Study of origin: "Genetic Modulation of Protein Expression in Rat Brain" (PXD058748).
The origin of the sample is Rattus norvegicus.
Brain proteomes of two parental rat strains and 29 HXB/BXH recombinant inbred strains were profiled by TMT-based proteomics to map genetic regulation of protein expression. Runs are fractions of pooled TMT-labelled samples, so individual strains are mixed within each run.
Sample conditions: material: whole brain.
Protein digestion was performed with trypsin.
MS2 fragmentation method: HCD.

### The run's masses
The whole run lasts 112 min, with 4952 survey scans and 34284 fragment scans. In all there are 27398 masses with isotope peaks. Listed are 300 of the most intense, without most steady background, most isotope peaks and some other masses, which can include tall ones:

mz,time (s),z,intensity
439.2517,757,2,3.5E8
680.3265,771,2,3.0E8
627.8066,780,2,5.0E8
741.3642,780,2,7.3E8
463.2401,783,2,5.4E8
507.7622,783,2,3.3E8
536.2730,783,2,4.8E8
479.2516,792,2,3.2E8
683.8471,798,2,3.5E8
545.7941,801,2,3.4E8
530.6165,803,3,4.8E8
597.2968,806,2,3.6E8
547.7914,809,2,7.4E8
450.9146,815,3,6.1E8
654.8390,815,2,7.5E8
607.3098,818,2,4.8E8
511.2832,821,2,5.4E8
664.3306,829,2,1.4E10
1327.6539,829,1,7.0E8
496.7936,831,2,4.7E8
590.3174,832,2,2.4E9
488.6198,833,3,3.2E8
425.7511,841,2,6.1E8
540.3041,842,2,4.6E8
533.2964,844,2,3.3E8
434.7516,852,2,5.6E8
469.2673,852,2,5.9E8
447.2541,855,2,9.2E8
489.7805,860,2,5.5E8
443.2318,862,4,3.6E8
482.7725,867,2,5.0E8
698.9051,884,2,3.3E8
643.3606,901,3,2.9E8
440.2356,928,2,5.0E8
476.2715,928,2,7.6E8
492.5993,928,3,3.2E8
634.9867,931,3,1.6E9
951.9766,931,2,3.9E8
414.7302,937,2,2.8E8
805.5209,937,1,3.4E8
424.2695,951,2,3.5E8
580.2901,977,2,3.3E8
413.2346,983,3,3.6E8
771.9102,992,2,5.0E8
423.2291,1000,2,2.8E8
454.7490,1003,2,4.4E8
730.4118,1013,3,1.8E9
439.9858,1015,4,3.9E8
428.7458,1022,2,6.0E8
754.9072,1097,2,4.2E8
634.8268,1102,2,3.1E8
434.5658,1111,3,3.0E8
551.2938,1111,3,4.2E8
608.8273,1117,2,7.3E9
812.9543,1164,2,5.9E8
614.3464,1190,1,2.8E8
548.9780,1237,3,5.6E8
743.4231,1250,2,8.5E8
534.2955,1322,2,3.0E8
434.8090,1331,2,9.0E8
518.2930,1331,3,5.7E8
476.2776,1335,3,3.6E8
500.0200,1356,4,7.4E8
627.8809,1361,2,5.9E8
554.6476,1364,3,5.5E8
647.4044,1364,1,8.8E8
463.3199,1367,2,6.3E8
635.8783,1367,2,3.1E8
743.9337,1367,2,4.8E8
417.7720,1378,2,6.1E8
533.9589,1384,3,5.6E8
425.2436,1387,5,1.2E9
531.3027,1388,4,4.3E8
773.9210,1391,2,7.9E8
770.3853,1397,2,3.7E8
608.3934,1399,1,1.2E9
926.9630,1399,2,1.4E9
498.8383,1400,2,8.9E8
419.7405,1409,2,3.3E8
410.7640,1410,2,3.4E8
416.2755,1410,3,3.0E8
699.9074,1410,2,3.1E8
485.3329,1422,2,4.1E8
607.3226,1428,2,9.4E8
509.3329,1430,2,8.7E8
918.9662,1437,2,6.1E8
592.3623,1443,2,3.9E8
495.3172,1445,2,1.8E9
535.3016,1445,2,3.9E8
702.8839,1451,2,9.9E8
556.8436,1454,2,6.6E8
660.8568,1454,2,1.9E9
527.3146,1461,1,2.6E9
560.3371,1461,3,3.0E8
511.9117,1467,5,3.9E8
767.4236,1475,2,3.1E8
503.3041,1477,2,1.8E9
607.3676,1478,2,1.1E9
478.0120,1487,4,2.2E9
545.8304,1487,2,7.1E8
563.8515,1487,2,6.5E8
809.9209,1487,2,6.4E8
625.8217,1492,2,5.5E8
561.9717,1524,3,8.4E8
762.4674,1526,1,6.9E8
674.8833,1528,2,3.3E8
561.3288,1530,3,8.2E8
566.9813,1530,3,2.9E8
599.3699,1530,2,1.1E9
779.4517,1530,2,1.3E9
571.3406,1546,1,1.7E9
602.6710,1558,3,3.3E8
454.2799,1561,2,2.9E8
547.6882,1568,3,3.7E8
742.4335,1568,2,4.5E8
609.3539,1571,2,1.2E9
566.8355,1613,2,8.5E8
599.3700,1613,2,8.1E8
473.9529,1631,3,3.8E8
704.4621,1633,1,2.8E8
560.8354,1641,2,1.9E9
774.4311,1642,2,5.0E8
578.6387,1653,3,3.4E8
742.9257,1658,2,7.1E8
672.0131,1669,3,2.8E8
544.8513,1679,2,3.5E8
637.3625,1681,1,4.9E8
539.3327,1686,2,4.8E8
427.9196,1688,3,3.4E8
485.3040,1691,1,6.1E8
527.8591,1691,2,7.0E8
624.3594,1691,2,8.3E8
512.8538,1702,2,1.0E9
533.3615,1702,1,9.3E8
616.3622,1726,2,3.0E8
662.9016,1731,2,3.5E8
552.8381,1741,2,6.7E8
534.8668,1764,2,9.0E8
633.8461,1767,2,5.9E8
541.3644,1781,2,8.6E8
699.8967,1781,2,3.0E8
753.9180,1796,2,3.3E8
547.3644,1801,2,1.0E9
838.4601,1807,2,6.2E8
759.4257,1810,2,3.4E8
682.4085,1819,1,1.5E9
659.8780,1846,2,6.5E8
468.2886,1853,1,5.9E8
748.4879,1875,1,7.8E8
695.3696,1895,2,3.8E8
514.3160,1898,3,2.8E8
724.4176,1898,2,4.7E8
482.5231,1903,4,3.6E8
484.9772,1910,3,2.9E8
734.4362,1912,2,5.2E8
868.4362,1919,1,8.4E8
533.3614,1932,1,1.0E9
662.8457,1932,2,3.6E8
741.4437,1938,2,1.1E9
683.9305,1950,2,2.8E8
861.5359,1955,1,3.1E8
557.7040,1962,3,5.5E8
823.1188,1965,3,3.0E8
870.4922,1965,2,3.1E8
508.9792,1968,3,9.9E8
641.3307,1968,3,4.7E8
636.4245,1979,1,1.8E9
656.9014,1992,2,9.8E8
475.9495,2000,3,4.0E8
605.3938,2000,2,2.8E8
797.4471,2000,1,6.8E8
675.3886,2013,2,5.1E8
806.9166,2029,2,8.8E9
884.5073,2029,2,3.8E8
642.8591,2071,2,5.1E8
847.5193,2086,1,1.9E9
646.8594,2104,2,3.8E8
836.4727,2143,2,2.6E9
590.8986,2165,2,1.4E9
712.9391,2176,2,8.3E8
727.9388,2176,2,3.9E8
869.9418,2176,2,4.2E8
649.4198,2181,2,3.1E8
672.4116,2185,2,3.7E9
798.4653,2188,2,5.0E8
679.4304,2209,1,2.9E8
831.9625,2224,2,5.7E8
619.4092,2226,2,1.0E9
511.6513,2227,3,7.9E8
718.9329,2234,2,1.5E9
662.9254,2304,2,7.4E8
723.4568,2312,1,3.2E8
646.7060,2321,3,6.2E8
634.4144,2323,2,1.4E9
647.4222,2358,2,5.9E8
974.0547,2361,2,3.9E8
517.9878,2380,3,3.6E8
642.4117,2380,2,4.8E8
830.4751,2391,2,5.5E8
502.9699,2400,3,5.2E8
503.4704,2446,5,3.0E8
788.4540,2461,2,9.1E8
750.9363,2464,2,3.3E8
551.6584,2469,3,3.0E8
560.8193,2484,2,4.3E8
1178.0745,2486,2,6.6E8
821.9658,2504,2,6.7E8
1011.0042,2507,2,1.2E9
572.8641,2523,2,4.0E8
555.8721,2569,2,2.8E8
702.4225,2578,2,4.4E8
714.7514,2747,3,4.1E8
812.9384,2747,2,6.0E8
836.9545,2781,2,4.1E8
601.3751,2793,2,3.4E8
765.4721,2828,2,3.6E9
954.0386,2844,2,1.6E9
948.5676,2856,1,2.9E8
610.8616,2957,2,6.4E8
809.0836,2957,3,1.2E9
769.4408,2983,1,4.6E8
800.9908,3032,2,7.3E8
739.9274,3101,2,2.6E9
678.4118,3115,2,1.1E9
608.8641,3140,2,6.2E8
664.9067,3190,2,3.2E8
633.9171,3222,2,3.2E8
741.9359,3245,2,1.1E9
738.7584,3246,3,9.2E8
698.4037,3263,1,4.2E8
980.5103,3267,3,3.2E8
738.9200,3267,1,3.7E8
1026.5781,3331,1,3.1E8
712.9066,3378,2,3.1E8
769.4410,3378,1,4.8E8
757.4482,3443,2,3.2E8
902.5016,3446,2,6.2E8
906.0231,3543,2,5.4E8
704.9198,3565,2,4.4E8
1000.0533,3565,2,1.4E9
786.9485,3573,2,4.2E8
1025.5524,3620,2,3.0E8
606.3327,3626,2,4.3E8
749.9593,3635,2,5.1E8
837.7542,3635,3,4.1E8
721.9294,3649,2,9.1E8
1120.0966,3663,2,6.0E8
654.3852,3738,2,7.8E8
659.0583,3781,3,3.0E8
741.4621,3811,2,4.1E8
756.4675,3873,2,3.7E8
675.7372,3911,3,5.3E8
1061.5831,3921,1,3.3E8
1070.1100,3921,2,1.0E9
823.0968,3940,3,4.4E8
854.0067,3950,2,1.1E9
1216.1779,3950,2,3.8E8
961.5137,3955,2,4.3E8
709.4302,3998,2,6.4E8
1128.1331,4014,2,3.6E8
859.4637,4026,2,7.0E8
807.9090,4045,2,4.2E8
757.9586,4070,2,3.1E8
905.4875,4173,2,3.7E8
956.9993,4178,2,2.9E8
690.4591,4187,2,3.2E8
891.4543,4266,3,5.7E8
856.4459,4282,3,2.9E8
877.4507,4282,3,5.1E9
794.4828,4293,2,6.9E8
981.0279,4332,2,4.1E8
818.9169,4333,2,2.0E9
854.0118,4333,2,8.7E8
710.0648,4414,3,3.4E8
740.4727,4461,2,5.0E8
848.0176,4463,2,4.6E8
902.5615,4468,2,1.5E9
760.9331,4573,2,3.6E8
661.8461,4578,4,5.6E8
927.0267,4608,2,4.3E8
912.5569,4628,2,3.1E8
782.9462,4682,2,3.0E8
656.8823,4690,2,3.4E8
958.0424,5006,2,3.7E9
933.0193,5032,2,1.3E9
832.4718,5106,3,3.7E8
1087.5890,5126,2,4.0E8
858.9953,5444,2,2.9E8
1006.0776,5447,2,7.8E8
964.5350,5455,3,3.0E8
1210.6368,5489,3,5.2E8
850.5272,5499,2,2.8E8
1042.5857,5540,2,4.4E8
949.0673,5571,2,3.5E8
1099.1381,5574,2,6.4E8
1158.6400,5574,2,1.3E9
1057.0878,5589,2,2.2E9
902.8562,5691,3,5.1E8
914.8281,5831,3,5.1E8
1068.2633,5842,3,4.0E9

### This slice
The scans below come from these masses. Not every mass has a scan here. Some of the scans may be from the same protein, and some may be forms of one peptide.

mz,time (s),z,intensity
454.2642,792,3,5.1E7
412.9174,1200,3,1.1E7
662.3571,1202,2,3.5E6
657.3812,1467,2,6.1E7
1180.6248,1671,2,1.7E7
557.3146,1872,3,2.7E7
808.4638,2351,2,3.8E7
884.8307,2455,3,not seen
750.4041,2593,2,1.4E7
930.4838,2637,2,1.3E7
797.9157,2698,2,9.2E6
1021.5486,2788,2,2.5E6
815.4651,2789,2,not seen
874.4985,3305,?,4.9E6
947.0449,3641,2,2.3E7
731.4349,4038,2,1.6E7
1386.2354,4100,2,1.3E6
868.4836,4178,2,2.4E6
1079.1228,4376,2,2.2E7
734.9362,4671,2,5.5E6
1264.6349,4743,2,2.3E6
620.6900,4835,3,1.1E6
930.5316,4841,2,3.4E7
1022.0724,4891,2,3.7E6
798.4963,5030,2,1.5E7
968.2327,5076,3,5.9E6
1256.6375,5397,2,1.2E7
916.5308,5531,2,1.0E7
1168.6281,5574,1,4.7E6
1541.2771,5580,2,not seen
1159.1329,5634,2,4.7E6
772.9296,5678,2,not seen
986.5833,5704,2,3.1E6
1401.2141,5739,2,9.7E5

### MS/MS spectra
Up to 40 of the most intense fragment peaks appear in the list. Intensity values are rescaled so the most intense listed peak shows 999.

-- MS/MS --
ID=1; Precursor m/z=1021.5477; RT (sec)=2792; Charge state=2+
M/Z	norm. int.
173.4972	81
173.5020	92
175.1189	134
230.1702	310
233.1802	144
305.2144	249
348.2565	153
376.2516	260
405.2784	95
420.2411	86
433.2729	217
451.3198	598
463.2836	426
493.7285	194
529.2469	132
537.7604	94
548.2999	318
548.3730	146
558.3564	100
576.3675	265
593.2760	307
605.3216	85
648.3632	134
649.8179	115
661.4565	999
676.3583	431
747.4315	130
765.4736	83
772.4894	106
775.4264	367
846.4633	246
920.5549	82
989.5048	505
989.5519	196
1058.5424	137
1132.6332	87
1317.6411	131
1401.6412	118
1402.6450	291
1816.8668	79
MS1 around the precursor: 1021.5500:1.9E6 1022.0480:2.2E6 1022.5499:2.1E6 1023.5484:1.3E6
Candidate sequences: {"(tmtpro)-QDGAVAM(ox)EMQPLK(tmtpro)": "very high, 98%"}
Labelled peaks:
- 661.4565: y3
- 451.3198: y1
- 676.3583: b4
- 775.4264: b5
- 548.2999: b2
- 305.2144: intact tag
- 846.4633: b6
- 433.2729: b1
- 989.5519: p-CH4SO++
- 1058.5424: b8-CH4SO
- 648.3632: a4
- 1317.6411: b10-CH4SO
- 747.4315: a5
- 772.4894: y4-NH3
- 405.2784: a1
- 1132.6332: y7-CH4SO
- 605.3216: b3
- 920.5549: y5

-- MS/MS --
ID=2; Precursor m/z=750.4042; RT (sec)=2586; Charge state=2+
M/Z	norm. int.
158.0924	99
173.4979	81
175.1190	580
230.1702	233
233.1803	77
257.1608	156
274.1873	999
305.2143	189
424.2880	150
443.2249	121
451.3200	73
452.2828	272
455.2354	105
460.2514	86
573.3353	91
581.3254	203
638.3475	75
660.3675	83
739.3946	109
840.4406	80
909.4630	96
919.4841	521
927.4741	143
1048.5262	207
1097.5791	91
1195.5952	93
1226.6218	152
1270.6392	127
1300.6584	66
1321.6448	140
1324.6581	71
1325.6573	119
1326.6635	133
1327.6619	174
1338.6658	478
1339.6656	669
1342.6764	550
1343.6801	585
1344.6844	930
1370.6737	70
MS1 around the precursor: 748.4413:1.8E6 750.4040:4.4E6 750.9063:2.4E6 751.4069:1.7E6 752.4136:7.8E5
Candidate sequences: {"(tmtpro)-FEGTTSLGEVR": "very high, 99%"}
Labelled peaks:
- 274.1873: y2
- 175.1190: y1
- 919.4841: y9
- 452.2828: b1
- 1048.5262: y10
- 581.3254: b2
- 305.2143: intact tag
- 257.1608: y2-NH3
- 1226.6218: b9
- 424.2880: a1
- 927.4741: b6
- 443.2249: y4-NH3
- 739.3946: b4
- 158.0924: y1-NH3
- 909.4630: b6-H2O
- 1097.5791: b8
- 573.3353: y5
- 460.2514: y4
- 660.3675: y6
- 840.4406: b5
- 638.3475: b3

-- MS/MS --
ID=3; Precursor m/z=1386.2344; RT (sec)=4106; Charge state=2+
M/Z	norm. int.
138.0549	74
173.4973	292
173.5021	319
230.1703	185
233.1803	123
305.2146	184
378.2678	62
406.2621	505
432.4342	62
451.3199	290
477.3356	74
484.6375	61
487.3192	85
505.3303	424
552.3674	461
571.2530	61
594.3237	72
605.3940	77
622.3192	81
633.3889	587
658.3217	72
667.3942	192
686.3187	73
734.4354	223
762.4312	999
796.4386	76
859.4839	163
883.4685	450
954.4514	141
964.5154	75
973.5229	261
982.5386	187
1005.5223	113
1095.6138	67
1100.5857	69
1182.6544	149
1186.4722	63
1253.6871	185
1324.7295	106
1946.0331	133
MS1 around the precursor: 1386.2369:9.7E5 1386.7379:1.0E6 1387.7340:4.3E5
Candidate sequences: {"(tmtpro)-TVQEPPGSM(ox)SIAASLVSEDTK(tmtpro)": "very high, 99%"}
Labelled peaks:
- 762.4312: b4
- 633.3889: b3
- 406.2621: b1
- 552.3674: y2
- 883.4685: y5
- 505.3303: b2
- 451.3199: y1
- 973.5229: y17-CH4SO++
- 734.4354: a4
- 667.3942: y3
- 982.5386: y6
- 1253.6871: y9
- 305.2146: intact tag
- 859.4839: b5
- 1182.6544: y8
- 1946.0331: y17-CH4SO
- 1005.5223: y17++
- 1324.7295: y10
- 487.3192: b2-H2O
- 605.3940: a3
- 796.4386: y4
- 477.3356: a2
- 1100.5857: b8
- 1095.6138: y7
- 378.2678: a1

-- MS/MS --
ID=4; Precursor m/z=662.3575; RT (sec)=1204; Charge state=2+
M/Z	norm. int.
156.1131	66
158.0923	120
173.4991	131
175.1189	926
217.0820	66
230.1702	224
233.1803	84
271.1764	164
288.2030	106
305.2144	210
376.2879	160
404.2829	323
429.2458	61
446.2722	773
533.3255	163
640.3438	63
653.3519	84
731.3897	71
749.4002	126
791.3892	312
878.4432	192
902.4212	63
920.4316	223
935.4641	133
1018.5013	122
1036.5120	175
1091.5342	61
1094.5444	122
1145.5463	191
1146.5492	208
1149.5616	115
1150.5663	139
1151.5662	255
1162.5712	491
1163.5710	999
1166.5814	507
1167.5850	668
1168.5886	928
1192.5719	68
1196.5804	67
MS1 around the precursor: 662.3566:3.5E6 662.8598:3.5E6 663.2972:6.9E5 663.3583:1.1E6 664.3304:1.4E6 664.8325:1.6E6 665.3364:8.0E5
Candidate sequences: {"(tmtpro)-VEESEGTLR": "very high, 99%"}
Labelled peaks:
- 175.1189: y1
- 446.2722: y4
- 404.2829: b1
- 791.3892: y7
- 920.4316: y8
- 305.2144: intact tag
- 878.4432: b5
- 1036.5120: b7
- 271.1764: y2-NH3
- 533.3255: b2
- 376.2879: a1
- 935.4641: b6
- 749.4002: b4
- 1018.5013: b7-H2O
- 158.0923: y1-NH3
- 288.2030: y2
- 653.3519: p-H2O++
- 731.3897: b4-H2O
- 217.0820: internal ES
- 902.4212: y8-H2O
- 429.2458: y4-NH3

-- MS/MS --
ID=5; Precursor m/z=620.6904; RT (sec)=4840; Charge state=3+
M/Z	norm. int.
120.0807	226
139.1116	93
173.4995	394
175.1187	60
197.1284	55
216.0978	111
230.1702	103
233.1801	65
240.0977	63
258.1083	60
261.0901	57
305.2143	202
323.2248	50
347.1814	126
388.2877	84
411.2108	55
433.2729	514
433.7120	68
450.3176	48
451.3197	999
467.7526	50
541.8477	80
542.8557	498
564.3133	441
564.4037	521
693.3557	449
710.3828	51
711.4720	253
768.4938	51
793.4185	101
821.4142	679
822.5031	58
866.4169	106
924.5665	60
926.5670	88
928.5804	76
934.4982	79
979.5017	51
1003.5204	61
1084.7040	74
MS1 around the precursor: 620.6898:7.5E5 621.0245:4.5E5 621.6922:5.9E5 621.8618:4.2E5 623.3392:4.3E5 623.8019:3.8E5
Candidate sequences: {"(tmtpro)-QMEQISQFLK(tmtpro)": "very high, 99%"}
Labelled peaks:
- 451.3197: y1
- 821.4142: b4
- 564.4037: y2
- 433.2729: b1
- 693.3557: b3
- 564.3133: b2
- 711.4720: y3
- 120.0807: imm. F
- 305.2143: intact tag
- 216.0978: internal SQ
- 793.4185: a4
- 926.5670: y5
- 934.4982: b5
- 240.0977: internal EQ-H2O
- 1003.5204: b6-H2O
- 258.1083: internal EQ
- 822.5031: y4-NH3
- 261.0901: internal ME

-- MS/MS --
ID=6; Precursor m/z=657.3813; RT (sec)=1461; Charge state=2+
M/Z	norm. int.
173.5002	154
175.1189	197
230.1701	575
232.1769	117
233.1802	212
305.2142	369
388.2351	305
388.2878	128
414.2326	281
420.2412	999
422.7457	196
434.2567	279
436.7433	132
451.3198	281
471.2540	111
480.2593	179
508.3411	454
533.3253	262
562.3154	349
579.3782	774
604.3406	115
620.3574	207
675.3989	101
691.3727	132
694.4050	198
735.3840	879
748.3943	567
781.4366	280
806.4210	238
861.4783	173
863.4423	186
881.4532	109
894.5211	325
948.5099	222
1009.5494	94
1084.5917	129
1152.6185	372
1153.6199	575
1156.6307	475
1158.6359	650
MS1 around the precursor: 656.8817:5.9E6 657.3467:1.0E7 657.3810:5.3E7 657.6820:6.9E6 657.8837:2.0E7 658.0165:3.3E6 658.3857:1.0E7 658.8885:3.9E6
Candidate sequences: {"(tmtpro)-DLSDAGK(tmtpro)": "very high, 99%"}
Labelled peaks:
- 420.2412: b1
- 735.3840: b4
- 579.3782: y3
- 508.3411: y2
- 305.2142: intact tag
- 894.5211: y6
- 451.3198: y1
- 781.4366: y5
- 533.3253: b2
- 806.4210: b5
- 620.3574: b3
- 694.4050: y4
- 863.4423: b6

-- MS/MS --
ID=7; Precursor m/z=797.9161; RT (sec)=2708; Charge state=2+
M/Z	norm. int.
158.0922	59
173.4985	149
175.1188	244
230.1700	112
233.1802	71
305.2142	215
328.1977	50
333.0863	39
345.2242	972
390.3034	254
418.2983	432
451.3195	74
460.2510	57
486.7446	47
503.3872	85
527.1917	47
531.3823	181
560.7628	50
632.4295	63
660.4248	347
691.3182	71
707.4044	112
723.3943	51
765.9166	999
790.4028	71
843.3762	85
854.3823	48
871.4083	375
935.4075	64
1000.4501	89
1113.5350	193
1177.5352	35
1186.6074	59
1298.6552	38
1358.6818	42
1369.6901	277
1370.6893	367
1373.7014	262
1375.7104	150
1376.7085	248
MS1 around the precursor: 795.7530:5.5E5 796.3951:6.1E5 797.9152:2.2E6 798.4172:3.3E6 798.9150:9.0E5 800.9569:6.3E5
Candidate sequences: {"(tmtpro)-IIEPM(ox)AC(cam)DGLR": "very high, 99%"}
Labelled peaks:
- 765.9166: p-CH4SO++
- 345.2242: y3
- 418.2983: b1
- 871.4083: y8-CH4SO
- 660.4248: b3
- 390.3034: a1
- 175.1188: y1
- 305.2142: intact tag
- 1113.5350: y10-CH4SO
- 531.3823: b2
- 1000.4501: y9-CH4SO
- 503.3872: a2
- 691.3182: y6
- 935.4075: y8
- 632.4295: a3
- 158.0922: y1-NH3
- 1186.6074: b8-CH4SO
- 460.2510: y4
- 328.1977: y3-NH3
- 333.0863: internal C(cam)DG
- 1177.5352: y10

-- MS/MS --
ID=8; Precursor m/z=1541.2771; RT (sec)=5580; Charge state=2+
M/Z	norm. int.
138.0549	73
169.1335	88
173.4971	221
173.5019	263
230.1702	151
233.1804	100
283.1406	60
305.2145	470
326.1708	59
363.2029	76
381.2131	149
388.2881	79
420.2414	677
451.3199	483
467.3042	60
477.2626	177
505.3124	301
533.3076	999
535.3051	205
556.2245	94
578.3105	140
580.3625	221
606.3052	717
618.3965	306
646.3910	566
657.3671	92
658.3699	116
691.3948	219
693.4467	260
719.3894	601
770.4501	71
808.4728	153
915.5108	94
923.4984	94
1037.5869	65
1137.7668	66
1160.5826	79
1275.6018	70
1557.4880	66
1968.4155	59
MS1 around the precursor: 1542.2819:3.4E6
Candidate sequences: {"(tmtpro)-DGELPVEDDIDLSDVELDDLEK(tmtpro)": "high, 90%"}
Labelled peaks:
- 606.3052: b3
- 420.2414: b1
- 719.3894: b4
- 451.3199: y1
- 305.2145: intact tag
- 693.4467: y3
- 580.3625: y2
- 691.3948: a4
- 477.2626: b2
- 808.4728: y4
- 578.3105: a3
- 923.4984: y5
- 915.5108: b6
- 556.2245: internal PVEDD
- 326.1708: internal PVE

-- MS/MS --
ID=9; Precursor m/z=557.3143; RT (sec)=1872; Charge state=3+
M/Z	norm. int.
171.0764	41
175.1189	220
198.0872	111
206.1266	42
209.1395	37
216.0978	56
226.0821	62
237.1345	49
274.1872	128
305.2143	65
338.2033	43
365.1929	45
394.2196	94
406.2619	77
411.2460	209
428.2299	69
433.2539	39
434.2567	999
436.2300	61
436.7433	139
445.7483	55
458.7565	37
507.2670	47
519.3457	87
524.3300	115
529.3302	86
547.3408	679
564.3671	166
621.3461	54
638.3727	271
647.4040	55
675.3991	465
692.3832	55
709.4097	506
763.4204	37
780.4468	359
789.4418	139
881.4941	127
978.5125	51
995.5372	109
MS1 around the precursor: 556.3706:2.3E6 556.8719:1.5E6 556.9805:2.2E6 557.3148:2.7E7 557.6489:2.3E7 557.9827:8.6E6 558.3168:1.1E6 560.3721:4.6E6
Candidate sequences: {"(tmtpro)-ELQNTAANLHVR": "very high, 99%"}
Labelled peaks:
- 434.2567: b1
- 547.3408: b2
- 709.4097: y6
- 675.3991: b3
- 780.4468: y7
- 638.3727: y5
- 175.1189: y1
- 411.2460: y3
- 789.4418: b4
- 274.1872: y2
- 881.4941: y8
- 524.3300: y4
- 198.0872: internal NT-H2O
- 995.5372: y9
- 394.2196: y3-NH3
- 519.3457: a2
- 529.3302: b2-H2O
- 406.2619: a1
- 305.2143: intact tag
- 436.2300: internal ANLH
- 216.0978: internal NT
- 647.4040: a3
- 692.3832: y6-NH3
- 621.3461: y5-NH3
- 978.5125: y9-NH3
- 237.1345: internal HV
- 365.1929: internal NLH
- 206.1266: y3++
- 763.4204: y7-NH3
- 209.1395: internal HV-CO

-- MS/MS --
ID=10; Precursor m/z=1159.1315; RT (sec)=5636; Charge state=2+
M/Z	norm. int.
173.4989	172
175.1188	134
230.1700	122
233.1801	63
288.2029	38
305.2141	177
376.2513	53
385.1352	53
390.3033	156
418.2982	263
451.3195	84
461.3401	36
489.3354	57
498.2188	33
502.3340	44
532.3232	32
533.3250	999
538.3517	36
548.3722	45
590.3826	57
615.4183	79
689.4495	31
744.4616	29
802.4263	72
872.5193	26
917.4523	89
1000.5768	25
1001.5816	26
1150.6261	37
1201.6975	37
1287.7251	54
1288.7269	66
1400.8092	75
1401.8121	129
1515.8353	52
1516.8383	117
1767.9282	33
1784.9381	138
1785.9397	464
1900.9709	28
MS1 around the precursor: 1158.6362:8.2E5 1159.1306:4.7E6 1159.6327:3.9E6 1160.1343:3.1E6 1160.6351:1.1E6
Candidate sequences: {"(tmtpro)-LDPGDDISSLQQEITILR": "very high, 99%"}
Labelled peaks:
- 533.3250: b2
- 418.2982: b1
- 305.2141: intact tag
- 390.3033: a1
- 1784.9381: y16
- 175.1188: y1
- 917.4523: b6
- 615.4183: y5
- 1400.8092: y12
- 802.4263: b5
- 1288.7269: y11 isotope
- 1287.7251: y11
- 385.1352: internal DPGD
- 1515.8353: y13
- 502.3340: y4
- 288.2029: y2
- 1150.6261: p-NH3++
- 498.2188: internal PGDDI
- 744.4616: y6
- 872.5193: y7
- 1001.5816: y8 isotope
- 1000.5768: y8

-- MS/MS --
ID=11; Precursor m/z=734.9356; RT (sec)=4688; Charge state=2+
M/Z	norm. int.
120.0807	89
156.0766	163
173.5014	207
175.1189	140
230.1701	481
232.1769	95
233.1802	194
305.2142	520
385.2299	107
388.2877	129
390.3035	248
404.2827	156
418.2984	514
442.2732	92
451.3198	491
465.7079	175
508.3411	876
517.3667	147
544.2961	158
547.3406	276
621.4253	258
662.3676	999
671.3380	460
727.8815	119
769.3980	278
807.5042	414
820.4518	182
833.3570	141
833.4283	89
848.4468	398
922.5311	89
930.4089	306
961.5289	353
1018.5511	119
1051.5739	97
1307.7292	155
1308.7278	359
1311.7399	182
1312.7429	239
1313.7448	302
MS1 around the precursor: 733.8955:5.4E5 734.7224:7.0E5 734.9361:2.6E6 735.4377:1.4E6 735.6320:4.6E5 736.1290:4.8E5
Candidate sequences: {"(tmtpro)-LEDWLGK(tmtpro)": "very high, 99%"}
Labelled peaks:
- 662.3676: b3
- 508.3411: y2
- 305.2142: intact tag
- 418.2984: b1
- 451.3198: y1
- 807.5042: y4
- 848.4468: b4
- 961.5289: b5
- 547.3406: b2
- 621.4253: y3
- 390.3035: a1
- 820.4518: a4
- 1018.5511: b6
- 1051.5739: y6
- 922.5311: y5

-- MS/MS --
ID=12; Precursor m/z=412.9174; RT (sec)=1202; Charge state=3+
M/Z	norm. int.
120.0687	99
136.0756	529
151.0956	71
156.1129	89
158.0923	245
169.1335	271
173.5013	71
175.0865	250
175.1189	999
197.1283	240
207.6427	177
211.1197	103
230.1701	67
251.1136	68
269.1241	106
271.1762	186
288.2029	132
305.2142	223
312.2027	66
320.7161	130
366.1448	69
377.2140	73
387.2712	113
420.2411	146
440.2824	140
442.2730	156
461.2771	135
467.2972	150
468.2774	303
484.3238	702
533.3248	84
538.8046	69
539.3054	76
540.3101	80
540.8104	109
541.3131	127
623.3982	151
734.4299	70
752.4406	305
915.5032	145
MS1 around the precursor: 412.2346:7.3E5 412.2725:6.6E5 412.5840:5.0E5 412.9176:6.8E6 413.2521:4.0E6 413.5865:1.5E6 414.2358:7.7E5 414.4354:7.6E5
Candidate sequences: {"(tmtpro)-YERPVLR": "very high, 99%"}
Labelled peaks:
- 175.1189: y1
- 484.3238: y4
- 136.0756: imm. Y
- 752.4406: y6-NH3
- 468.2774: b1
- 169.1335: internal PV-CO
- 158.0923: y1-NH3
- 197.1283: internal PV
- 305.2142: intact tag
- 271.1762: y2-NH3
- 623.3982: y5-NH3
- 467.2972: y4-NH3
- 440.2824: a1
- 288.2029: y2
- 320.7161: y5++
- 387.2712: y3
- 377.2140: b3++
- 312.2027: y5-NH3++

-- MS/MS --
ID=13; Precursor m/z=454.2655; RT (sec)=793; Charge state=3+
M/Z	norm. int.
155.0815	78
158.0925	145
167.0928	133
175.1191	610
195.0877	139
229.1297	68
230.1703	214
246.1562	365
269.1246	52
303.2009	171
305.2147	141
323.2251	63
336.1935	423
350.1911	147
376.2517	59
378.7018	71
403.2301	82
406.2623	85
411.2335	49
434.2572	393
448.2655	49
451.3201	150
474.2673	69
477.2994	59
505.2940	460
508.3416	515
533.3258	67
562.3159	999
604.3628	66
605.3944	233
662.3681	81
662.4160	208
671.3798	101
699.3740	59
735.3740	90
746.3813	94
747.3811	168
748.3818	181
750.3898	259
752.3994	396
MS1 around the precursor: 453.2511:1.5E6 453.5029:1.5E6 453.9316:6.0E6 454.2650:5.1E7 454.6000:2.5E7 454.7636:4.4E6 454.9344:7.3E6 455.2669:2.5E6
Candidate sequences: {"(tmtpro)-EAGHGPGK(tmtpro)": "very high, 99%"}
Labelled peaks:
- 562.3159: b3
- 508.3416: y2
- 505.2940: b2
- 434.2572: b1
- 605.3944: y3
- 662.4160: y4
- 303.2009: y3++
- 451.3201: y1
- 350.1911: b4++
- 305.2147: intact tag
- 195.0877: internal GH
- 167.0928: internal GH-CO
- 671.3798: a4
- 406.2623: a1
- 155.0815: internal GP
- 378.7018: b5++
- 699.3740: b4
- 477.2994: a2
- 448.2655: p-H2O+++

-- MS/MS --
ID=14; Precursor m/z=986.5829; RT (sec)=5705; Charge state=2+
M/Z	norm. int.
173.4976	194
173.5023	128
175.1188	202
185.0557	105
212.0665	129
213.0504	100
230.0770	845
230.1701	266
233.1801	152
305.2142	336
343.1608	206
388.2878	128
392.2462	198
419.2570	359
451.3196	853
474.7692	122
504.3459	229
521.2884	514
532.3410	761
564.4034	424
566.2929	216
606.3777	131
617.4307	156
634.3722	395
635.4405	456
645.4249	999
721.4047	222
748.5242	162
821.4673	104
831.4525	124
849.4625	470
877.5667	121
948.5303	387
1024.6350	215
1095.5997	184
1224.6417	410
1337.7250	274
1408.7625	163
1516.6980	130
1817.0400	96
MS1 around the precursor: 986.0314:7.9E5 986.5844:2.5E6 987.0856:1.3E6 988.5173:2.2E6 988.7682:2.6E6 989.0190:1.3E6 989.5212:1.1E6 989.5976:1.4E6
Candidate sequences: {"(tmtpro)-SEISQVFEIALK(tmtpro)": "very high, 99%"}
Labelled peaks:
- 451.3196: y1
- 521.2884: b2
- 849.4625: b5
- 635.4405: y3
- 564.4034: y2
- 1224.6417: b8
- 634.3722: b3
- 948.5303: b6
- 305.2142: intact tag
- 1337.7250: b9
- 721.4047: b4
- 1024.6350: y6
- 392.2462: b1
- 1095.5997: b7
- 1408.7625: b10
- 748.5242: y4
- 617.4307: y3-H2O
- 606.3777: a3
- 831.4525: b5-H2O
- 877.5667: y5
- 821.4673: a5

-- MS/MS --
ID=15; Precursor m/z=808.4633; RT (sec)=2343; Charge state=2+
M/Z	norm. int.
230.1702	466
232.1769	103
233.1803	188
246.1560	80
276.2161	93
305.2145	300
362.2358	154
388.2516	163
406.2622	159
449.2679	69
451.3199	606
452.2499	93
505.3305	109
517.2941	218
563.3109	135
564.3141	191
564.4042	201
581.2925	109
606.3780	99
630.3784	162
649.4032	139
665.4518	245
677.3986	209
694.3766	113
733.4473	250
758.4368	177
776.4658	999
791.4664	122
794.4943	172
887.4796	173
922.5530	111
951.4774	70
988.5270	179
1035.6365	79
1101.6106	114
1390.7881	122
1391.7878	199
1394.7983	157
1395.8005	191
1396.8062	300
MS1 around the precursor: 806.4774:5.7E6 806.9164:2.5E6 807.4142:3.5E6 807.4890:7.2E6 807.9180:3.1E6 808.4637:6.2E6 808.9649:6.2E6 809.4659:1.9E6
Candidate sequences: {"(tmtpro)-M(ox)ELQETIK(tmtpro)": "very high, 99%"}
Labelled peaks:
- 776.4658: p-CH4SO++
- 451.3199: y1
- 305.2145: intact tag
- 665.4518: y3
- 517.2941: b2-CH4SO
- 564.4042: y2
- 988.5270: b6-CH4SO
- 758.4368: b4-CH4SO
- 887.4796: b5-CH4SO
- 794.4943: y4
- 630.3784: b3-CH4SO
- 1101.6106: b7-CH4SO
- 694.3766: b3
- 922.5530: y5
- 581.2925: b2
- 452.2499: b1
- 1035.6365: y6
- 951.4774: b5

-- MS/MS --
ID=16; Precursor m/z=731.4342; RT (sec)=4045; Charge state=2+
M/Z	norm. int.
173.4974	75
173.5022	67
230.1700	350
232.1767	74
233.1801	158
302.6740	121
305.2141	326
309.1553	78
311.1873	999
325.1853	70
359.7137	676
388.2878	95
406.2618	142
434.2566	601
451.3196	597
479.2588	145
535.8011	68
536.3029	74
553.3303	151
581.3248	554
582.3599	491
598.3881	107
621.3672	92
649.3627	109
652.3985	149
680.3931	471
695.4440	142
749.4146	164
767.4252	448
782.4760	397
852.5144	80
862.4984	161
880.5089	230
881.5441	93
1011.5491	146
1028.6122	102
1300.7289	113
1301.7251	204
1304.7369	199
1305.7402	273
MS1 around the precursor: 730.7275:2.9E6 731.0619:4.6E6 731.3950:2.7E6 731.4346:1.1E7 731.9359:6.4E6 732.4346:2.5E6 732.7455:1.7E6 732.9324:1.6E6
Candidate sequences: {"(tmtpro)-EFVSIMK(tmtpro)": "very high, 99%"}
Labelled peaks:
- 434.2566: b1
- 451.3196: y1
- 581.3248: b2
- 582.3599: y2
- 680.3931: b3
- 767.4252: b4
- 782.4760: y4
- 305.2141: intact tag
- 880.5089: b5
- 749.4146: b4-H2O
- 862.4984: b5-H2O
- 553.3303: a2
- 652.3985: a3
- 1011.5491: b6
- 406.2618: a1
- 695.4440: y3
- 1028.6122: y6
- 881.5441: y5
- 852.5144: a5

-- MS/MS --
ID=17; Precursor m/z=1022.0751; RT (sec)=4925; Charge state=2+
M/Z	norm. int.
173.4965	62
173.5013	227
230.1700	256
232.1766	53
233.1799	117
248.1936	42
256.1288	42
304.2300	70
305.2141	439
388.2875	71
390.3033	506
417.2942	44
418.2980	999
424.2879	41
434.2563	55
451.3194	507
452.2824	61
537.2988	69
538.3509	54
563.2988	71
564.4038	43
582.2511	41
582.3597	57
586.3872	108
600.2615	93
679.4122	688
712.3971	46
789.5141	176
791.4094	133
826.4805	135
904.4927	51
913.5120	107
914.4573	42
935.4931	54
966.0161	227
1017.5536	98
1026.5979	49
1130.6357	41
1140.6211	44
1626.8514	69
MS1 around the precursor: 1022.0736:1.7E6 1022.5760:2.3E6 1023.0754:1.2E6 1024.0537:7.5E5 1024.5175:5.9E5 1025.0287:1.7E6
Candidate sequences: {"(tmtpro)-LPASGATDISFPMK(tmtpro)": "very high, 99%"}
Labelled peaks:
- 418.2980: b1
- 679.4122: y3
- 451.3194: y1
- 390.3033: a1
- 305.2141: intact tag
- 826.4805: y4
- 586.3872: b3
- 913.5120: y5
- 1017.5536: b8
- 582.3597: y2
- 1026.5979: y6
- 256.1288: internal PAS
- 1130.6357: b9

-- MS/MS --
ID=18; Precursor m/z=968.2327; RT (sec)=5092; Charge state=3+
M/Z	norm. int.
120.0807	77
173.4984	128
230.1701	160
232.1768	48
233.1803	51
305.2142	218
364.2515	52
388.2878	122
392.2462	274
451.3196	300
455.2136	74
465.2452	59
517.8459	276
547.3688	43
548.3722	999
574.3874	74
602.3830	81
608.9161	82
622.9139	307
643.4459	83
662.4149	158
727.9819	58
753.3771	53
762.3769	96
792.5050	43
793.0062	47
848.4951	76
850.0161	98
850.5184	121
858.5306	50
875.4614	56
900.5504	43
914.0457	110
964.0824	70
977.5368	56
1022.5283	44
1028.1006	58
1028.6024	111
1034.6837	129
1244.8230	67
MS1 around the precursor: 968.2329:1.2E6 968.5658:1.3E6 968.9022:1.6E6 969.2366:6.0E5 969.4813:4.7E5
Candidate sequences: {"(tmtpro)-SPLK(tmtpro)PLPLEDQVEWNPK(tmtpro)": "very high, 99%"}
Labelled peaks:
- 548.3722: y2
- 622.9139: b6++
- 451.3196: y1
- 517.8459: b4++
- 392.2462: b1
- 305.2142: intact tag
- 662.4149: y3
- 1034.6837: b4
- 850.5184: b10++ isotope
- 1028.6024: b13++ isotope
- 914.0457: b11++
- 850.0161: b10++
- 643.4459: internal PLK(tmtpro)
- 602.3830: b3
- 848.4951: y4
- 455.2136: internal PLED
- 574.3874: a3
- 1244.8230: b6
- 1028.1006: b13++
- 727.9819: b8++
- 977.5368: y5
- 364.2515: a1
- 793.0062: b9++ isotope
- 792.5050: b9++

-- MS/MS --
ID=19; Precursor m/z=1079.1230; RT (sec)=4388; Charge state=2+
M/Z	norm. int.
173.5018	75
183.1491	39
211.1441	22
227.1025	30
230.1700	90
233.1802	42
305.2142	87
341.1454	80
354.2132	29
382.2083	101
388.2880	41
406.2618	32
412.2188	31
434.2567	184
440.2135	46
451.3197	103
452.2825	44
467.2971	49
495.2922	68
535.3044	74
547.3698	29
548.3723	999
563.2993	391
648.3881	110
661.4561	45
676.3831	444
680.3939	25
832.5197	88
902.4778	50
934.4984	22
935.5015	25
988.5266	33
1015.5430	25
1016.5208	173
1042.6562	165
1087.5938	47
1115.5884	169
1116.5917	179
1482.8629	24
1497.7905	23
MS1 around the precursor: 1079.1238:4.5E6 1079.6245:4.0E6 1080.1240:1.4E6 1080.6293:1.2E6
Candidate sequences: {"(tmtpro)-EELPENVPIGNIPK(tmtpro)": "very high, 99%"}
Labelled peaks:
- 548.3723: y2
- 676.3831: b3
- 563.2993: b2
- 434.2567: b1
- 1116.5917: b7 isotope
- 1016.5208: b6
- 1115.5884: b7
- 1042.6562: y7
- 648.3881: a3
- 451.3197: y1
- 382.2083: internal PIGN
- 832.5197: y5
- 305.2142: intact tag
- 341.1454: internal PEN
- 535.3044: a2
- 495.2922: internal PIGNI
- 902.4778: b5
- 1087.5938: a7
- 440.2135: internal PENV
- 661.4561: y3
- 183.1491: internal LP-CO
- 988.5266: a6
- 406.2618: a1
- 227.1025: internal PE
- 211.1441: internal LP

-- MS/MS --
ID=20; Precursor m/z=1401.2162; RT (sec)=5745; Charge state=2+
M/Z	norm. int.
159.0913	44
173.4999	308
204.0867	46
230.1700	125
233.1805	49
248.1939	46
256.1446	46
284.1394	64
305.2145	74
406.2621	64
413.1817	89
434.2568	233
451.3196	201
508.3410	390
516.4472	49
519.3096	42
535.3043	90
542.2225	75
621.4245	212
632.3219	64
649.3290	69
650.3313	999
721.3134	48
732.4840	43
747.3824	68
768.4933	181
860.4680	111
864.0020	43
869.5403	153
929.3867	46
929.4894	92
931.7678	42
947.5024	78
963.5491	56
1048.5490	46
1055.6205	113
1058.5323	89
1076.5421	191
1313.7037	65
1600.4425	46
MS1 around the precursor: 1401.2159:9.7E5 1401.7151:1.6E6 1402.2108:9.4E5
Candidate sequences: {"(tmtpro)-ETDPLSEPWEEEWTFLGK(tmtpro)": "very high, 99%"}
Labelled peaks:
- 650.3313: b3
- 508.3410: y2
- 434.2568: b1
- 621.4245: y3
- 451.3196: y1
- 1076.5421: b7
- 768.4933: y4
- 869.5403: y5
- 1055.6205: y6
- 860.4680: b5
- 929.4894: b6-H2O
- 535.3043: b2
- 413.1817: internal EPW
- 1058.5323: b7-H2O
- 947.5024: b6
- 542.2225: internal EPWE
- 305.2145: intact tag
- 747.3824: b4
- 1313.7037: y8
- 406.2621: a1
- 632.3219: b3-H2O
- 284.1394: internal PW
- 1048.5490: a7
- 256.1446: internal PW-CO
- 159.0913: imm. W

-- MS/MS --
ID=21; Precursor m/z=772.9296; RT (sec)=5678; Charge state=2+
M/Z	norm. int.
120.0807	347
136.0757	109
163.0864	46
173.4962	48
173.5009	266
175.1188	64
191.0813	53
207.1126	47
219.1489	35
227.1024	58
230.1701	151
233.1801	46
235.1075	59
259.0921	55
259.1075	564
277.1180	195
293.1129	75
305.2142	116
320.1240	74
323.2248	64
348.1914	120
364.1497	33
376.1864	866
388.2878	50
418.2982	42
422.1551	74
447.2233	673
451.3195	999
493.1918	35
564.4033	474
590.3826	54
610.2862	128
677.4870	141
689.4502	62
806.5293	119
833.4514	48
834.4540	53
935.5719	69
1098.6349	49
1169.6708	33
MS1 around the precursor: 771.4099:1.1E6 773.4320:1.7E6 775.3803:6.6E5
Candidate sequences: {"(ac)-SFVAYEELIK(tmtpro)": "very high, 99%"}
Labelled peaks:
- 451.3195: y1
- 376.1864: b3
- 447.2233: b4
- 259.1075: b2-H2O
- 564.4033: y2
- 120.0807: imm. F
- 277.1180: b2
- 677.4870: y3
- 610.2862: b5
- 348.1914: a3
- 806.5293: y4
- 305.2142: intact tag
- 136.0757: imm. Y
- 293.1129: internal YE
- 422.1551: internal YEE
- 935.5719: y5
- 235.1075: internal AY
- 259.0921: internal EE
- 1098.6349: y6
- 207.1126: internal AY-CO
- 493.1918: internal AYEE
- 364.1497: internal AYE
- 1169.6708: y7

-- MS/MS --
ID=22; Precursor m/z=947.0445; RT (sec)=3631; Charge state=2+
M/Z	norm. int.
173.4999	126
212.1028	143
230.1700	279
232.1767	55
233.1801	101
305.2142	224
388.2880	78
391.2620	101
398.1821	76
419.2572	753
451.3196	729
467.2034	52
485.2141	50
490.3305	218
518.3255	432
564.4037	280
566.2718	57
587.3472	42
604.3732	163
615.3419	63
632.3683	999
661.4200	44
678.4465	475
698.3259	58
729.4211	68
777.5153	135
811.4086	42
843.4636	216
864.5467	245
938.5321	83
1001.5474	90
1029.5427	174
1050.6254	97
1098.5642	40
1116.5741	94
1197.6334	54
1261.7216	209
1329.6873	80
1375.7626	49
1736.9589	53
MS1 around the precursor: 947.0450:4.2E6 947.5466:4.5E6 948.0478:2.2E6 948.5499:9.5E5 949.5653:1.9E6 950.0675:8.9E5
Candidate sequences: {"(tmtpro)-NVNPNWSVNIK(tmtpro)": "very high, 99%"}
Labelled peaks:
- 632.3683: b3
- 419.2572: b1
- 451.3196: y1
- 678.4465: y3
- 518.3255: b2
- 564.4037: y2
- 864.5467: y5
- 305.2142: intact tag
- 490.3305: a2
- 843.4636: b5
- 1261.7216: y8
- 1029.5427: b6
- 604.3732: a3
- 212.1028: internal NP
- 777.5153: y4
- 391.2620: a1
- 1050.6254: y6
- 1116.5741: b7
- 1001.5474: a6
- 938.5321: p-NH3++
- 1329.6873: b9
- 398.1821: internal PNW
- 729.4211: b4
- 615.3419: b3-NH3
- 698.3259: internal PNWSVN
- 1197.6334: b8-H2O
- 485.2141: internal PNWS
- 1375.7626: y9
- 661.4200: y3-NH3
- 1098.5642: b7-H2O

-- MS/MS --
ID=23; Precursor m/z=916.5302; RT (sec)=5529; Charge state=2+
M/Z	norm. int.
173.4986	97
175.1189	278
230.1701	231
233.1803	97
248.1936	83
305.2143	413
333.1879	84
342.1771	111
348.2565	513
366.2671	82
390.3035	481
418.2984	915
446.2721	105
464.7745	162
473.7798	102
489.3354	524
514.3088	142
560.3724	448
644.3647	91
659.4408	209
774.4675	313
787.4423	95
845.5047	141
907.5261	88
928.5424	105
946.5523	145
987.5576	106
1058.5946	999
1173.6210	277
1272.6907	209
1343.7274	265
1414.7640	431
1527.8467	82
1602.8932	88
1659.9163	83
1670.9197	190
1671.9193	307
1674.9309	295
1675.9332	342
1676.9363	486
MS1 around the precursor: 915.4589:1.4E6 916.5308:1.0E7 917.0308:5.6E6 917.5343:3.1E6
Candidate sequences: {"(tmtpro)-LAAVDATVNQVLASR": "very high, 99%"}
Labelled peaks:
- 1058.5946: y10
- 418.2984: b1
- 489.3354: b2
- 390.3035: a1
- 560.3724: b3
- 1414.7640: y14
- 305.2143: intact tag
- 774.4675: b5
- 175.1189: y1
- 1173.6210: y11
- 1343.7274: y13
- 659.4408: b4
- 1272.6907: y12
- 946.5523: b7
- 845.5047: b6
- 342.1771: internal VNQ
- 987.5576: y9
- 446.2721: y4
- 928.5424: b7-H2O
- 787.4423: y7
- 907.5261: p-H2O++
- 333.1879: y3

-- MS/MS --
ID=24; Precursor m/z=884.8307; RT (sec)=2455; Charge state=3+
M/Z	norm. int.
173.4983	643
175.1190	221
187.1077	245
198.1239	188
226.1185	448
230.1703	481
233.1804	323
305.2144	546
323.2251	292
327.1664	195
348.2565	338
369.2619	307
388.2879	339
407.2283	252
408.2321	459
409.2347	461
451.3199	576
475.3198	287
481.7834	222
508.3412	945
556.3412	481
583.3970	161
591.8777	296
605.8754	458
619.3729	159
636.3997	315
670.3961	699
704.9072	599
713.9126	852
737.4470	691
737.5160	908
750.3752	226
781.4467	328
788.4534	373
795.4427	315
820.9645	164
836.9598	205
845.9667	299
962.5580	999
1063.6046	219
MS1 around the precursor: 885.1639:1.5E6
Candidate sequences: {"(tmtpro)-K(tmtpro)PYNVESYTPQTQGK(tmtpro)": "very high, 99%"}
Labelled peaks:
- 962.5580: y6
- 508.3412: y2
- 737.5160: b1
- 713.9126: b7++
- 670.3961: b6++
- 737.4470: y4
- 704.9072: b7-H2O++
- 451.3199: y1
- 305.2144: intact tag
- 556.3412: b4++
- 605.8754: b5++
- 226.1185: internal PQ
- 636.3997: y3
- 795.4427: b8++
- 369.2619: b1++
- 845.9667: b9++
- 481.7834: y6++
- 1063.6046: y7
- 836.9598: b9-H2O++
- 327.1664: internal TPQ
- 198.1239: internal PQ-CO
- 619.3729: y3-NH3

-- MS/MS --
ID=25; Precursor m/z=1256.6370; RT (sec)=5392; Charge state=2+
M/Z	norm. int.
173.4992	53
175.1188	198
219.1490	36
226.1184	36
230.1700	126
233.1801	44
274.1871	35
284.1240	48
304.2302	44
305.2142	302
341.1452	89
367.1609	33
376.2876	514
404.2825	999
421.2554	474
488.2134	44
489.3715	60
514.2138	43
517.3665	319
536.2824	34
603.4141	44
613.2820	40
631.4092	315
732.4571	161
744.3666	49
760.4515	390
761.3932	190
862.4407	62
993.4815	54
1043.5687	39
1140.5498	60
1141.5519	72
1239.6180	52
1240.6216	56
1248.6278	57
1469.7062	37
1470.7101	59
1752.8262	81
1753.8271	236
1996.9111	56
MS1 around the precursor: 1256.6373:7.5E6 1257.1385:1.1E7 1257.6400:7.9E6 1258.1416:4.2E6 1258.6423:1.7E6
Candidate sequences: {"(tmtpro)-VINEPGETEVFMTPQDFVR": "very high, 99%"}
Labelled peaks:
- 404.2825: b1
- 376.2876: a1
- 421.2554: y3
- 760.4515: b4
- 517.3665: b2
- 631.4092: b3
- 305.2142: intact tag
- 175.1188: y1
- 761.3932: y6
- 732.4571: a4
- 341.1452: internal NEP
- 1752.8262: y15
- 1141.5519: y9 isotope
- 862.4407: y7
- 1140.5498: y9
- 489.3715: a2
- 1470.7101: y12 isotope
- 1240.6216: y10 isotope
- 993.4815: y8
- 1239.6180: y10
- 744.3666: y6-NH3
- 284.1240: internal EPG
- 488.2134: internal PQDF
- 603.4141: a3
- 514.2138: internal PGETE
- 613.2820: internal PGETEV
- 1043.5687: b7
- 1469.7062: y12
- 226.1184: internal PQ
- 274.1871: y2
- 536.2824: y4

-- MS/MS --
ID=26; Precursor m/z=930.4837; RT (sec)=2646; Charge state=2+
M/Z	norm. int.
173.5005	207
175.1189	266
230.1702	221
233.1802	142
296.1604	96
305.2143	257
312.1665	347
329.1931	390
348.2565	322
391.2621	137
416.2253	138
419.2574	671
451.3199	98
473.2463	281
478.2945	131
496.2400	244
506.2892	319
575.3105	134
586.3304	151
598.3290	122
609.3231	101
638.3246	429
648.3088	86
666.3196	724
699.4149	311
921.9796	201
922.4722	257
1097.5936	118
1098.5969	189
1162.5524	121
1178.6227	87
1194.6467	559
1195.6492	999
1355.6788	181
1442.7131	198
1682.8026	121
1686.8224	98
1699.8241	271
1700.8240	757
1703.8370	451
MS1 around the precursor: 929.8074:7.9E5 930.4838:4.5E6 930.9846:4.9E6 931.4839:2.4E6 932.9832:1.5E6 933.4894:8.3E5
Candidate sequences: {"(tmtpro)-NSC(cam)PPTAELLGSPGR": "very high, 99%"}
Labelled peaks:
- 666.3196: b3
- 419.2574: b1
- 1194.6467: y12
- 638.3246: a3
- 329.1931: y3
- 312.1665: y3-NH3
- 506.2892: b2
- 699.4149: y7
- 473.2463: y5
- 175.1189: y1
- 305.2143: intact tag
- 496.2400: internal PPTAE
- 586.3304: y6
- 416.2253: y4
- 391.2621: a1
- 478.2945: a2
- 1097.5936: y11
- 609.3231: internal PPTAEL
- 296.1604: internal PPT
- 648.3088: b3-H2O

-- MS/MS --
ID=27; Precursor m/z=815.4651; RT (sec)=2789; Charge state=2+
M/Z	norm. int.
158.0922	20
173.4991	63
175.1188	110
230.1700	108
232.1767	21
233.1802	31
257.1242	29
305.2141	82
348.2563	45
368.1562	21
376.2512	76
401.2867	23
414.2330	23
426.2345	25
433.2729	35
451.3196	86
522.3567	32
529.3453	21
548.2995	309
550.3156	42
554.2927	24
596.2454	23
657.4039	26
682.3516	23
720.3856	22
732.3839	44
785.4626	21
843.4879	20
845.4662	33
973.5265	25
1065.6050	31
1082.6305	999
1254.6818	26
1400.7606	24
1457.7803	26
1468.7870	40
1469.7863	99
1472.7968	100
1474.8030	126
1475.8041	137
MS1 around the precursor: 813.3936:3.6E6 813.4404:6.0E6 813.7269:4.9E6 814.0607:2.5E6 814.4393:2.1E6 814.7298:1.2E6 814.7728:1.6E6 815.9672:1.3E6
Candidate sequences: {"(tmtpro)-AGDPSLQQQLLR": "very high, 99%"}
Labelled peaks:
- 1082.6305: y9
- 548.2995: b3
- 175.1188: y1
- 305.2141: intact tag
- 376.2512: b1
- 348.2563: a1
- 732.3839: b5
- 433.2729: b2
- 845.4662: b6
- 1065.6050: y9-NH3
- 257.1242: internal QQ
- 657.4039: y5
- 1254.6818: y11
- 426.2345: internal PSLQ
- 973.5265: b7
- 554.2927: internal PSLQQ
- 682.3516: internal PSLQQQ
- 401.2867: y3
- 529.3453: y4
- 785.4626: y6
- 158.0922: y1-NH3

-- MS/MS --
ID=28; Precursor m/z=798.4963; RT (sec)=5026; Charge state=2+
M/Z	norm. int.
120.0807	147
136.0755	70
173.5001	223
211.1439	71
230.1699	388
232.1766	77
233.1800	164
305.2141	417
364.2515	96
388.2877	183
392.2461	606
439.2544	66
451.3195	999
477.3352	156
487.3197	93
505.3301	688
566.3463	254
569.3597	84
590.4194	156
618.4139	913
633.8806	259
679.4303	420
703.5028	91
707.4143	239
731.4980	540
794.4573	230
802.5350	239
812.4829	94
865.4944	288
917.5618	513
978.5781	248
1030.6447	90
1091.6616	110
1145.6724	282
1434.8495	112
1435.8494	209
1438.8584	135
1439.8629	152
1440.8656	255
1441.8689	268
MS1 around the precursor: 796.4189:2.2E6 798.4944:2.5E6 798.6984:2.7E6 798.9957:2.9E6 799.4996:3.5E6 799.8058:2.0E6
Candidate sequences: {"(tmtpro)-SLLLADLDK(tmtpro)": "very high, 99%"}
Labelled peaks:
- 451.3195: y1
- 618.4139: b3
- 505.3301: b2
- 392.2461: b1
- 731.4980: b4
- 917.5618: b6
- 679.4303: y3
- 305.2141: intact tag
- 865.4944: y5
- 1145.6724: b8
- 566.3463: y2
- 978.5781: y6
- 802.5350: b5
- 794.4573: y4
- 590.4194: a3
- 477.3352: a2
- 1091.6616: y7
- 364.2515: a1
- 487.3197: b2-H2O
- 703.5028: a4
- 1030.6447: b7

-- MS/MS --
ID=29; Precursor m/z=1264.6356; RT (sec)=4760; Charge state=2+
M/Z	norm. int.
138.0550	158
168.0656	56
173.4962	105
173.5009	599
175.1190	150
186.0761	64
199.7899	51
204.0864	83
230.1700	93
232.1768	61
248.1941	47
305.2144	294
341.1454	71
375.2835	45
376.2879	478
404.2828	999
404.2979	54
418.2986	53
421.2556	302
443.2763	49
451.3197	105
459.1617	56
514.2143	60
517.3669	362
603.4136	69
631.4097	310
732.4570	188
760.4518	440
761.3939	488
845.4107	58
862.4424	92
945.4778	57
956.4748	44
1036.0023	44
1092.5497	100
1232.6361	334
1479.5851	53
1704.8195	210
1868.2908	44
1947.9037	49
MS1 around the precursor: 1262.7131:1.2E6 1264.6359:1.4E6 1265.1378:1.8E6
Against scan 25, the neutral mass is about 16.00 Da heavier. The peaks in common include scan 25's b1, b2, b3, b4, y1, y3, y6 and y7.
Candidate sequences: {"(tmtpro)-VINEPGETEVFM(ox)TPQDFVR": "high, 90%"}
Labelled peaks:
- 404.2828: b1
- 761.3939: y6
- 376.2879: a1
- 760.4518: b4
- 517.3669: b2
- 1232.6361: p-CH4SO++
- 631.4097: b3
- 421.2556: y3
- 305.2144: intact tag
- 1704.8195: y15-CH4SO
- 732.4570: a4
- 175.1190: y1
- 1092.5497: y9-CH4SO
- 862.4424: y7
- 341.1454: internal NEP
- 603.4136: a3
- 514.2143: internal PGETE
- 845.4107: y7-NH3
- 945.4778: y8-CH4SO
- 1947.9037: y17-CH4SO

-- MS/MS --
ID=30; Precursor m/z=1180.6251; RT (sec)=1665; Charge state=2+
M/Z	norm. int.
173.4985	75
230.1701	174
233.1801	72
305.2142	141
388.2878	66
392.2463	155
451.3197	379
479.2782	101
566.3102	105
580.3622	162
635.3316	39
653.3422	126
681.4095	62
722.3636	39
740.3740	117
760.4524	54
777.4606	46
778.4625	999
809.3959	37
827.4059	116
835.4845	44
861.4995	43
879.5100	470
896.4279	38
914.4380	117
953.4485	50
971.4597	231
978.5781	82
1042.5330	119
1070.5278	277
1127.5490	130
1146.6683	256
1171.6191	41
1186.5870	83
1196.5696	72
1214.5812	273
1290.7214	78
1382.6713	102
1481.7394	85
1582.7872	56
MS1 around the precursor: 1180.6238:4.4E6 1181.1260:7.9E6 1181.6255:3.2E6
Candidate sequences: {"(tmtpro)-SSSSSSSGVGSPAVTPTEK(tmtpro)": "very high, 99%"}
Labelled peaks:
- 778.4625: y4
- 879.5100: y5
- 451.3197: y1
- 1070.5278: b9
- 1214.5812: b11
- 1146.6683: y8
- 971.4597: b8
- 580.3622: y2
- 392.2463: b1
- 305.2142: intact tag
- 1127.5490: b10
- 653.3422: b4
- 1042.5330: a9
- 914.4380: b7
- 740.3740: b5
- 827.4059: b6
- 566.3102: b3
- 1382.6713: b13
- 479.2782: b2
- 1481.7394: b14
- 1186.5870: a11
- 978.5781: y6
- 1290.7214: y10
- 1196.5696: b11-H2O
- 681.4095: y3
- 1582.7872: b15
- 760.4524: y4-H2O
- 953.4485: b8-H2O
- 861.4995: y5-H2O
- 1171.6191: p-H2O++
- 635.3316: b4-H2O
- 722.3636: b5-H2O
- 896.4279: b7-H2O
- 809.3959: b6-H2O

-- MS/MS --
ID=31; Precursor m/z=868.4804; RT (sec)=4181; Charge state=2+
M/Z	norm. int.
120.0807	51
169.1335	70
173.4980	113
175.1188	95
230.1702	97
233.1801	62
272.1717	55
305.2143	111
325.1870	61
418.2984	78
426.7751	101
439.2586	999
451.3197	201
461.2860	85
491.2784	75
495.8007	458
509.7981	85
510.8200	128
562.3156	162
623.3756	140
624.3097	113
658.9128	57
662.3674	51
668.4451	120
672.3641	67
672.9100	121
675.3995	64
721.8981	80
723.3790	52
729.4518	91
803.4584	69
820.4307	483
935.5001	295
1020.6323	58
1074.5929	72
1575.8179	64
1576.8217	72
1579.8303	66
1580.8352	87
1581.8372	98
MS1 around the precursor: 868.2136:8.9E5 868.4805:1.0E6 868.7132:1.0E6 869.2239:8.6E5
Candidate sequences: {"(tmtpro)-LEDYQDAVIIPR": "high, 90%"}
Labelled peaks:
- 668.4451: y6
- 305.2143: intact tag
- 175.1188: y1
- 418.2984: b1
- 1074.5929: y9
- 272.1717: y2
- 662.3674: b3

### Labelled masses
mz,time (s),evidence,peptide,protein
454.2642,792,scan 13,(tmtpro)-EAGHGPGK(tmtpro),Atp2b3
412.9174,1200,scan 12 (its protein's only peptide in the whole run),(tmtpro)-YERPVLR,Mff (rests on one peptide)
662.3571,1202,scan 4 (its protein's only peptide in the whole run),(tmtpro)-VEESEGTLR,Crocc (rests on one peptide)
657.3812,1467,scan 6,(tmtpro)-DLSDAGK(tmtpro),Iqsec2
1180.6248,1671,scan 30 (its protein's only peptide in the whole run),(tmtpro)-SSSSSSSGVGSPAVTPTEK(tmtpro),Srgap3 (rests on one peptide)
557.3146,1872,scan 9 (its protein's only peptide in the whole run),(tmtpro)-ELQNTAANLHVR,Scamp2 (rests on one peptide)
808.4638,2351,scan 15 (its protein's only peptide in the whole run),(tmtpro)-M(ox)ELQETIK(tmtpro),Ndufa6 (rests on one peptide)
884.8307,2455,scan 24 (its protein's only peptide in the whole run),(tmtpro)-K(tmtpro)PYNVESYTPQTQGK(tmtpro),C8b (rests on one peptide)
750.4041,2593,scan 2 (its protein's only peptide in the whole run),(tmtpro)-FEGTTSLGEVR,Vps26b (rests on one peptide)
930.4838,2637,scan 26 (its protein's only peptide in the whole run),(tmtpro)-NSC(cam)PPTAELLGSPGR,Gpx3 (rests on one peptide)
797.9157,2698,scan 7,(tmtpro)-IIEPM(ox)AC(cam)DGLR,Atp2b3
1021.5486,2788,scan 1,(tmtpro)-QDGAVAM(ox)EMQPLK(tmtpro),Atp2b3
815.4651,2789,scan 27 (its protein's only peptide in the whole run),(tmtpro)-AGDPSLQQQLLR,Ndufaf7 (rests on one peptide)
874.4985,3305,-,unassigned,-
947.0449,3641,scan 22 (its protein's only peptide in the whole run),(tmtpro)-NVNPNWSVNIK(tmtpro),Dclk2 (rests on one peptide)
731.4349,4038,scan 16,(tmtpro)-EFVSIMK(tmtpro),Micu1
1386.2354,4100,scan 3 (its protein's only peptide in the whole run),(tmtpro)-TVQEPPGSM(ox)SIAASLVSEDTK(tmtpro),Relch (rests on one peptide)
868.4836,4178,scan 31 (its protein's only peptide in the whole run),(tmtpro)-LEDYQDAVIIPR,Dicer1 (rests on one peptide)
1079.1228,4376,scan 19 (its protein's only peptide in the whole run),(tmtpro)-EELPENVPIGNIPK(tmtpro),Pcdh9 (rests on one peptide)
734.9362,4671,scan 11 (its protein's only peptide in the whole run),(tmtpro)-LEDWLGK(tmtpro),Mars1 (rests on one peptide)
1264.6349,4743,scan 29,(tmtpro)-VINEPGETEVFM(ox)TPQDFVR,Micu1
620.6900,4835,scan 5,(tmtpro)-QMEQISQFLK(tmtpro),Tagln3
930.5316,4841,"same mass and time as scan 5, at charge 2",(tmtpro)-QMEQISQFLK(tmtpro),Tagln3
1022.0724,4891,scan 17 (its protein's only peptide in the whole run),(tmtpro)-LPASGATDISFPMK(tmtpro),Adgrb1 (rests on one peptide)
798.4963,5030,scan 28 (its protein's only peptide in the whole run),(tmtpro)-SLLLADLDK(tmtpro),Apc (rests on one peptide)
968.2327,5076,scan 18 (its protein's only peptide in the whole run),(tmtpro)-SPLK(tmtpro)PLPLEDQVEWNPK(tmtpro),Acp6 (rests on one peptide)
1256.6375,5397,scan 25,(tmtpro)-VINEPGETEVFMTPQDFVR,Micu1
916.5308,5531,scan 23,(tmtpro)-LAAVDATVNQVLASR,Pdia6
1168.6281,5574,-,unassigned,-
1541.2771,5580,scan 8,(tmtpro)-DGELPVEDDIDLSDVELDDLEK(tmtpro),Pdia6
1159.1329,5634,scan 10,(tmtpro)-LDPGDDISSLQQEITILR,Map4k2
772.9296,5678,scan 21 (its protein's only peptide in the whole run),(ac)-SFVAYEELIK(tmtpro),Trmt61a (rests on one peptide)
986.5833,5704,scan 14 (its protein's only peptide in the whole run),(tmtpro)-SEISQVFEIALK(tmtpro),Stau1 (rests on one peptide)
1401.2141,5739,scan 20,(tmtpro)-ETDPLSEPWEEEWTFLGK(tmtpro),Map4k2

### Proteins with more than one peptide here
- Scans 1, 7 and 13: 3 peptides of Plasma membrane calcium-transporting ATPase 3 (Atp2b3, Q64568). These scans cover residues 323-335, 634-644 and 1068-1075 of its 1258 residues.
- Scans 8 and 23: 2 peptides of Protein disulfide-isomerase A6 (Pdia6, Q63081). These scans cover residues 217-231 and 416-437 of its 440 residues.
- Scans 10 and 20: 2 peptides of Mitogen-activated protein kinase kinase kinase kinase (Map4k2, A6HZG5). These scans cover residues 49-66 and 344-361 of its 821 residues.
- Scans 16, 25 and 29: 2 peptides of Calcium uptake protein 1, mitochondrial (Micu1, Q6P6Q9). These scans cover residues 138-156 and 434-440 of its 477 residues.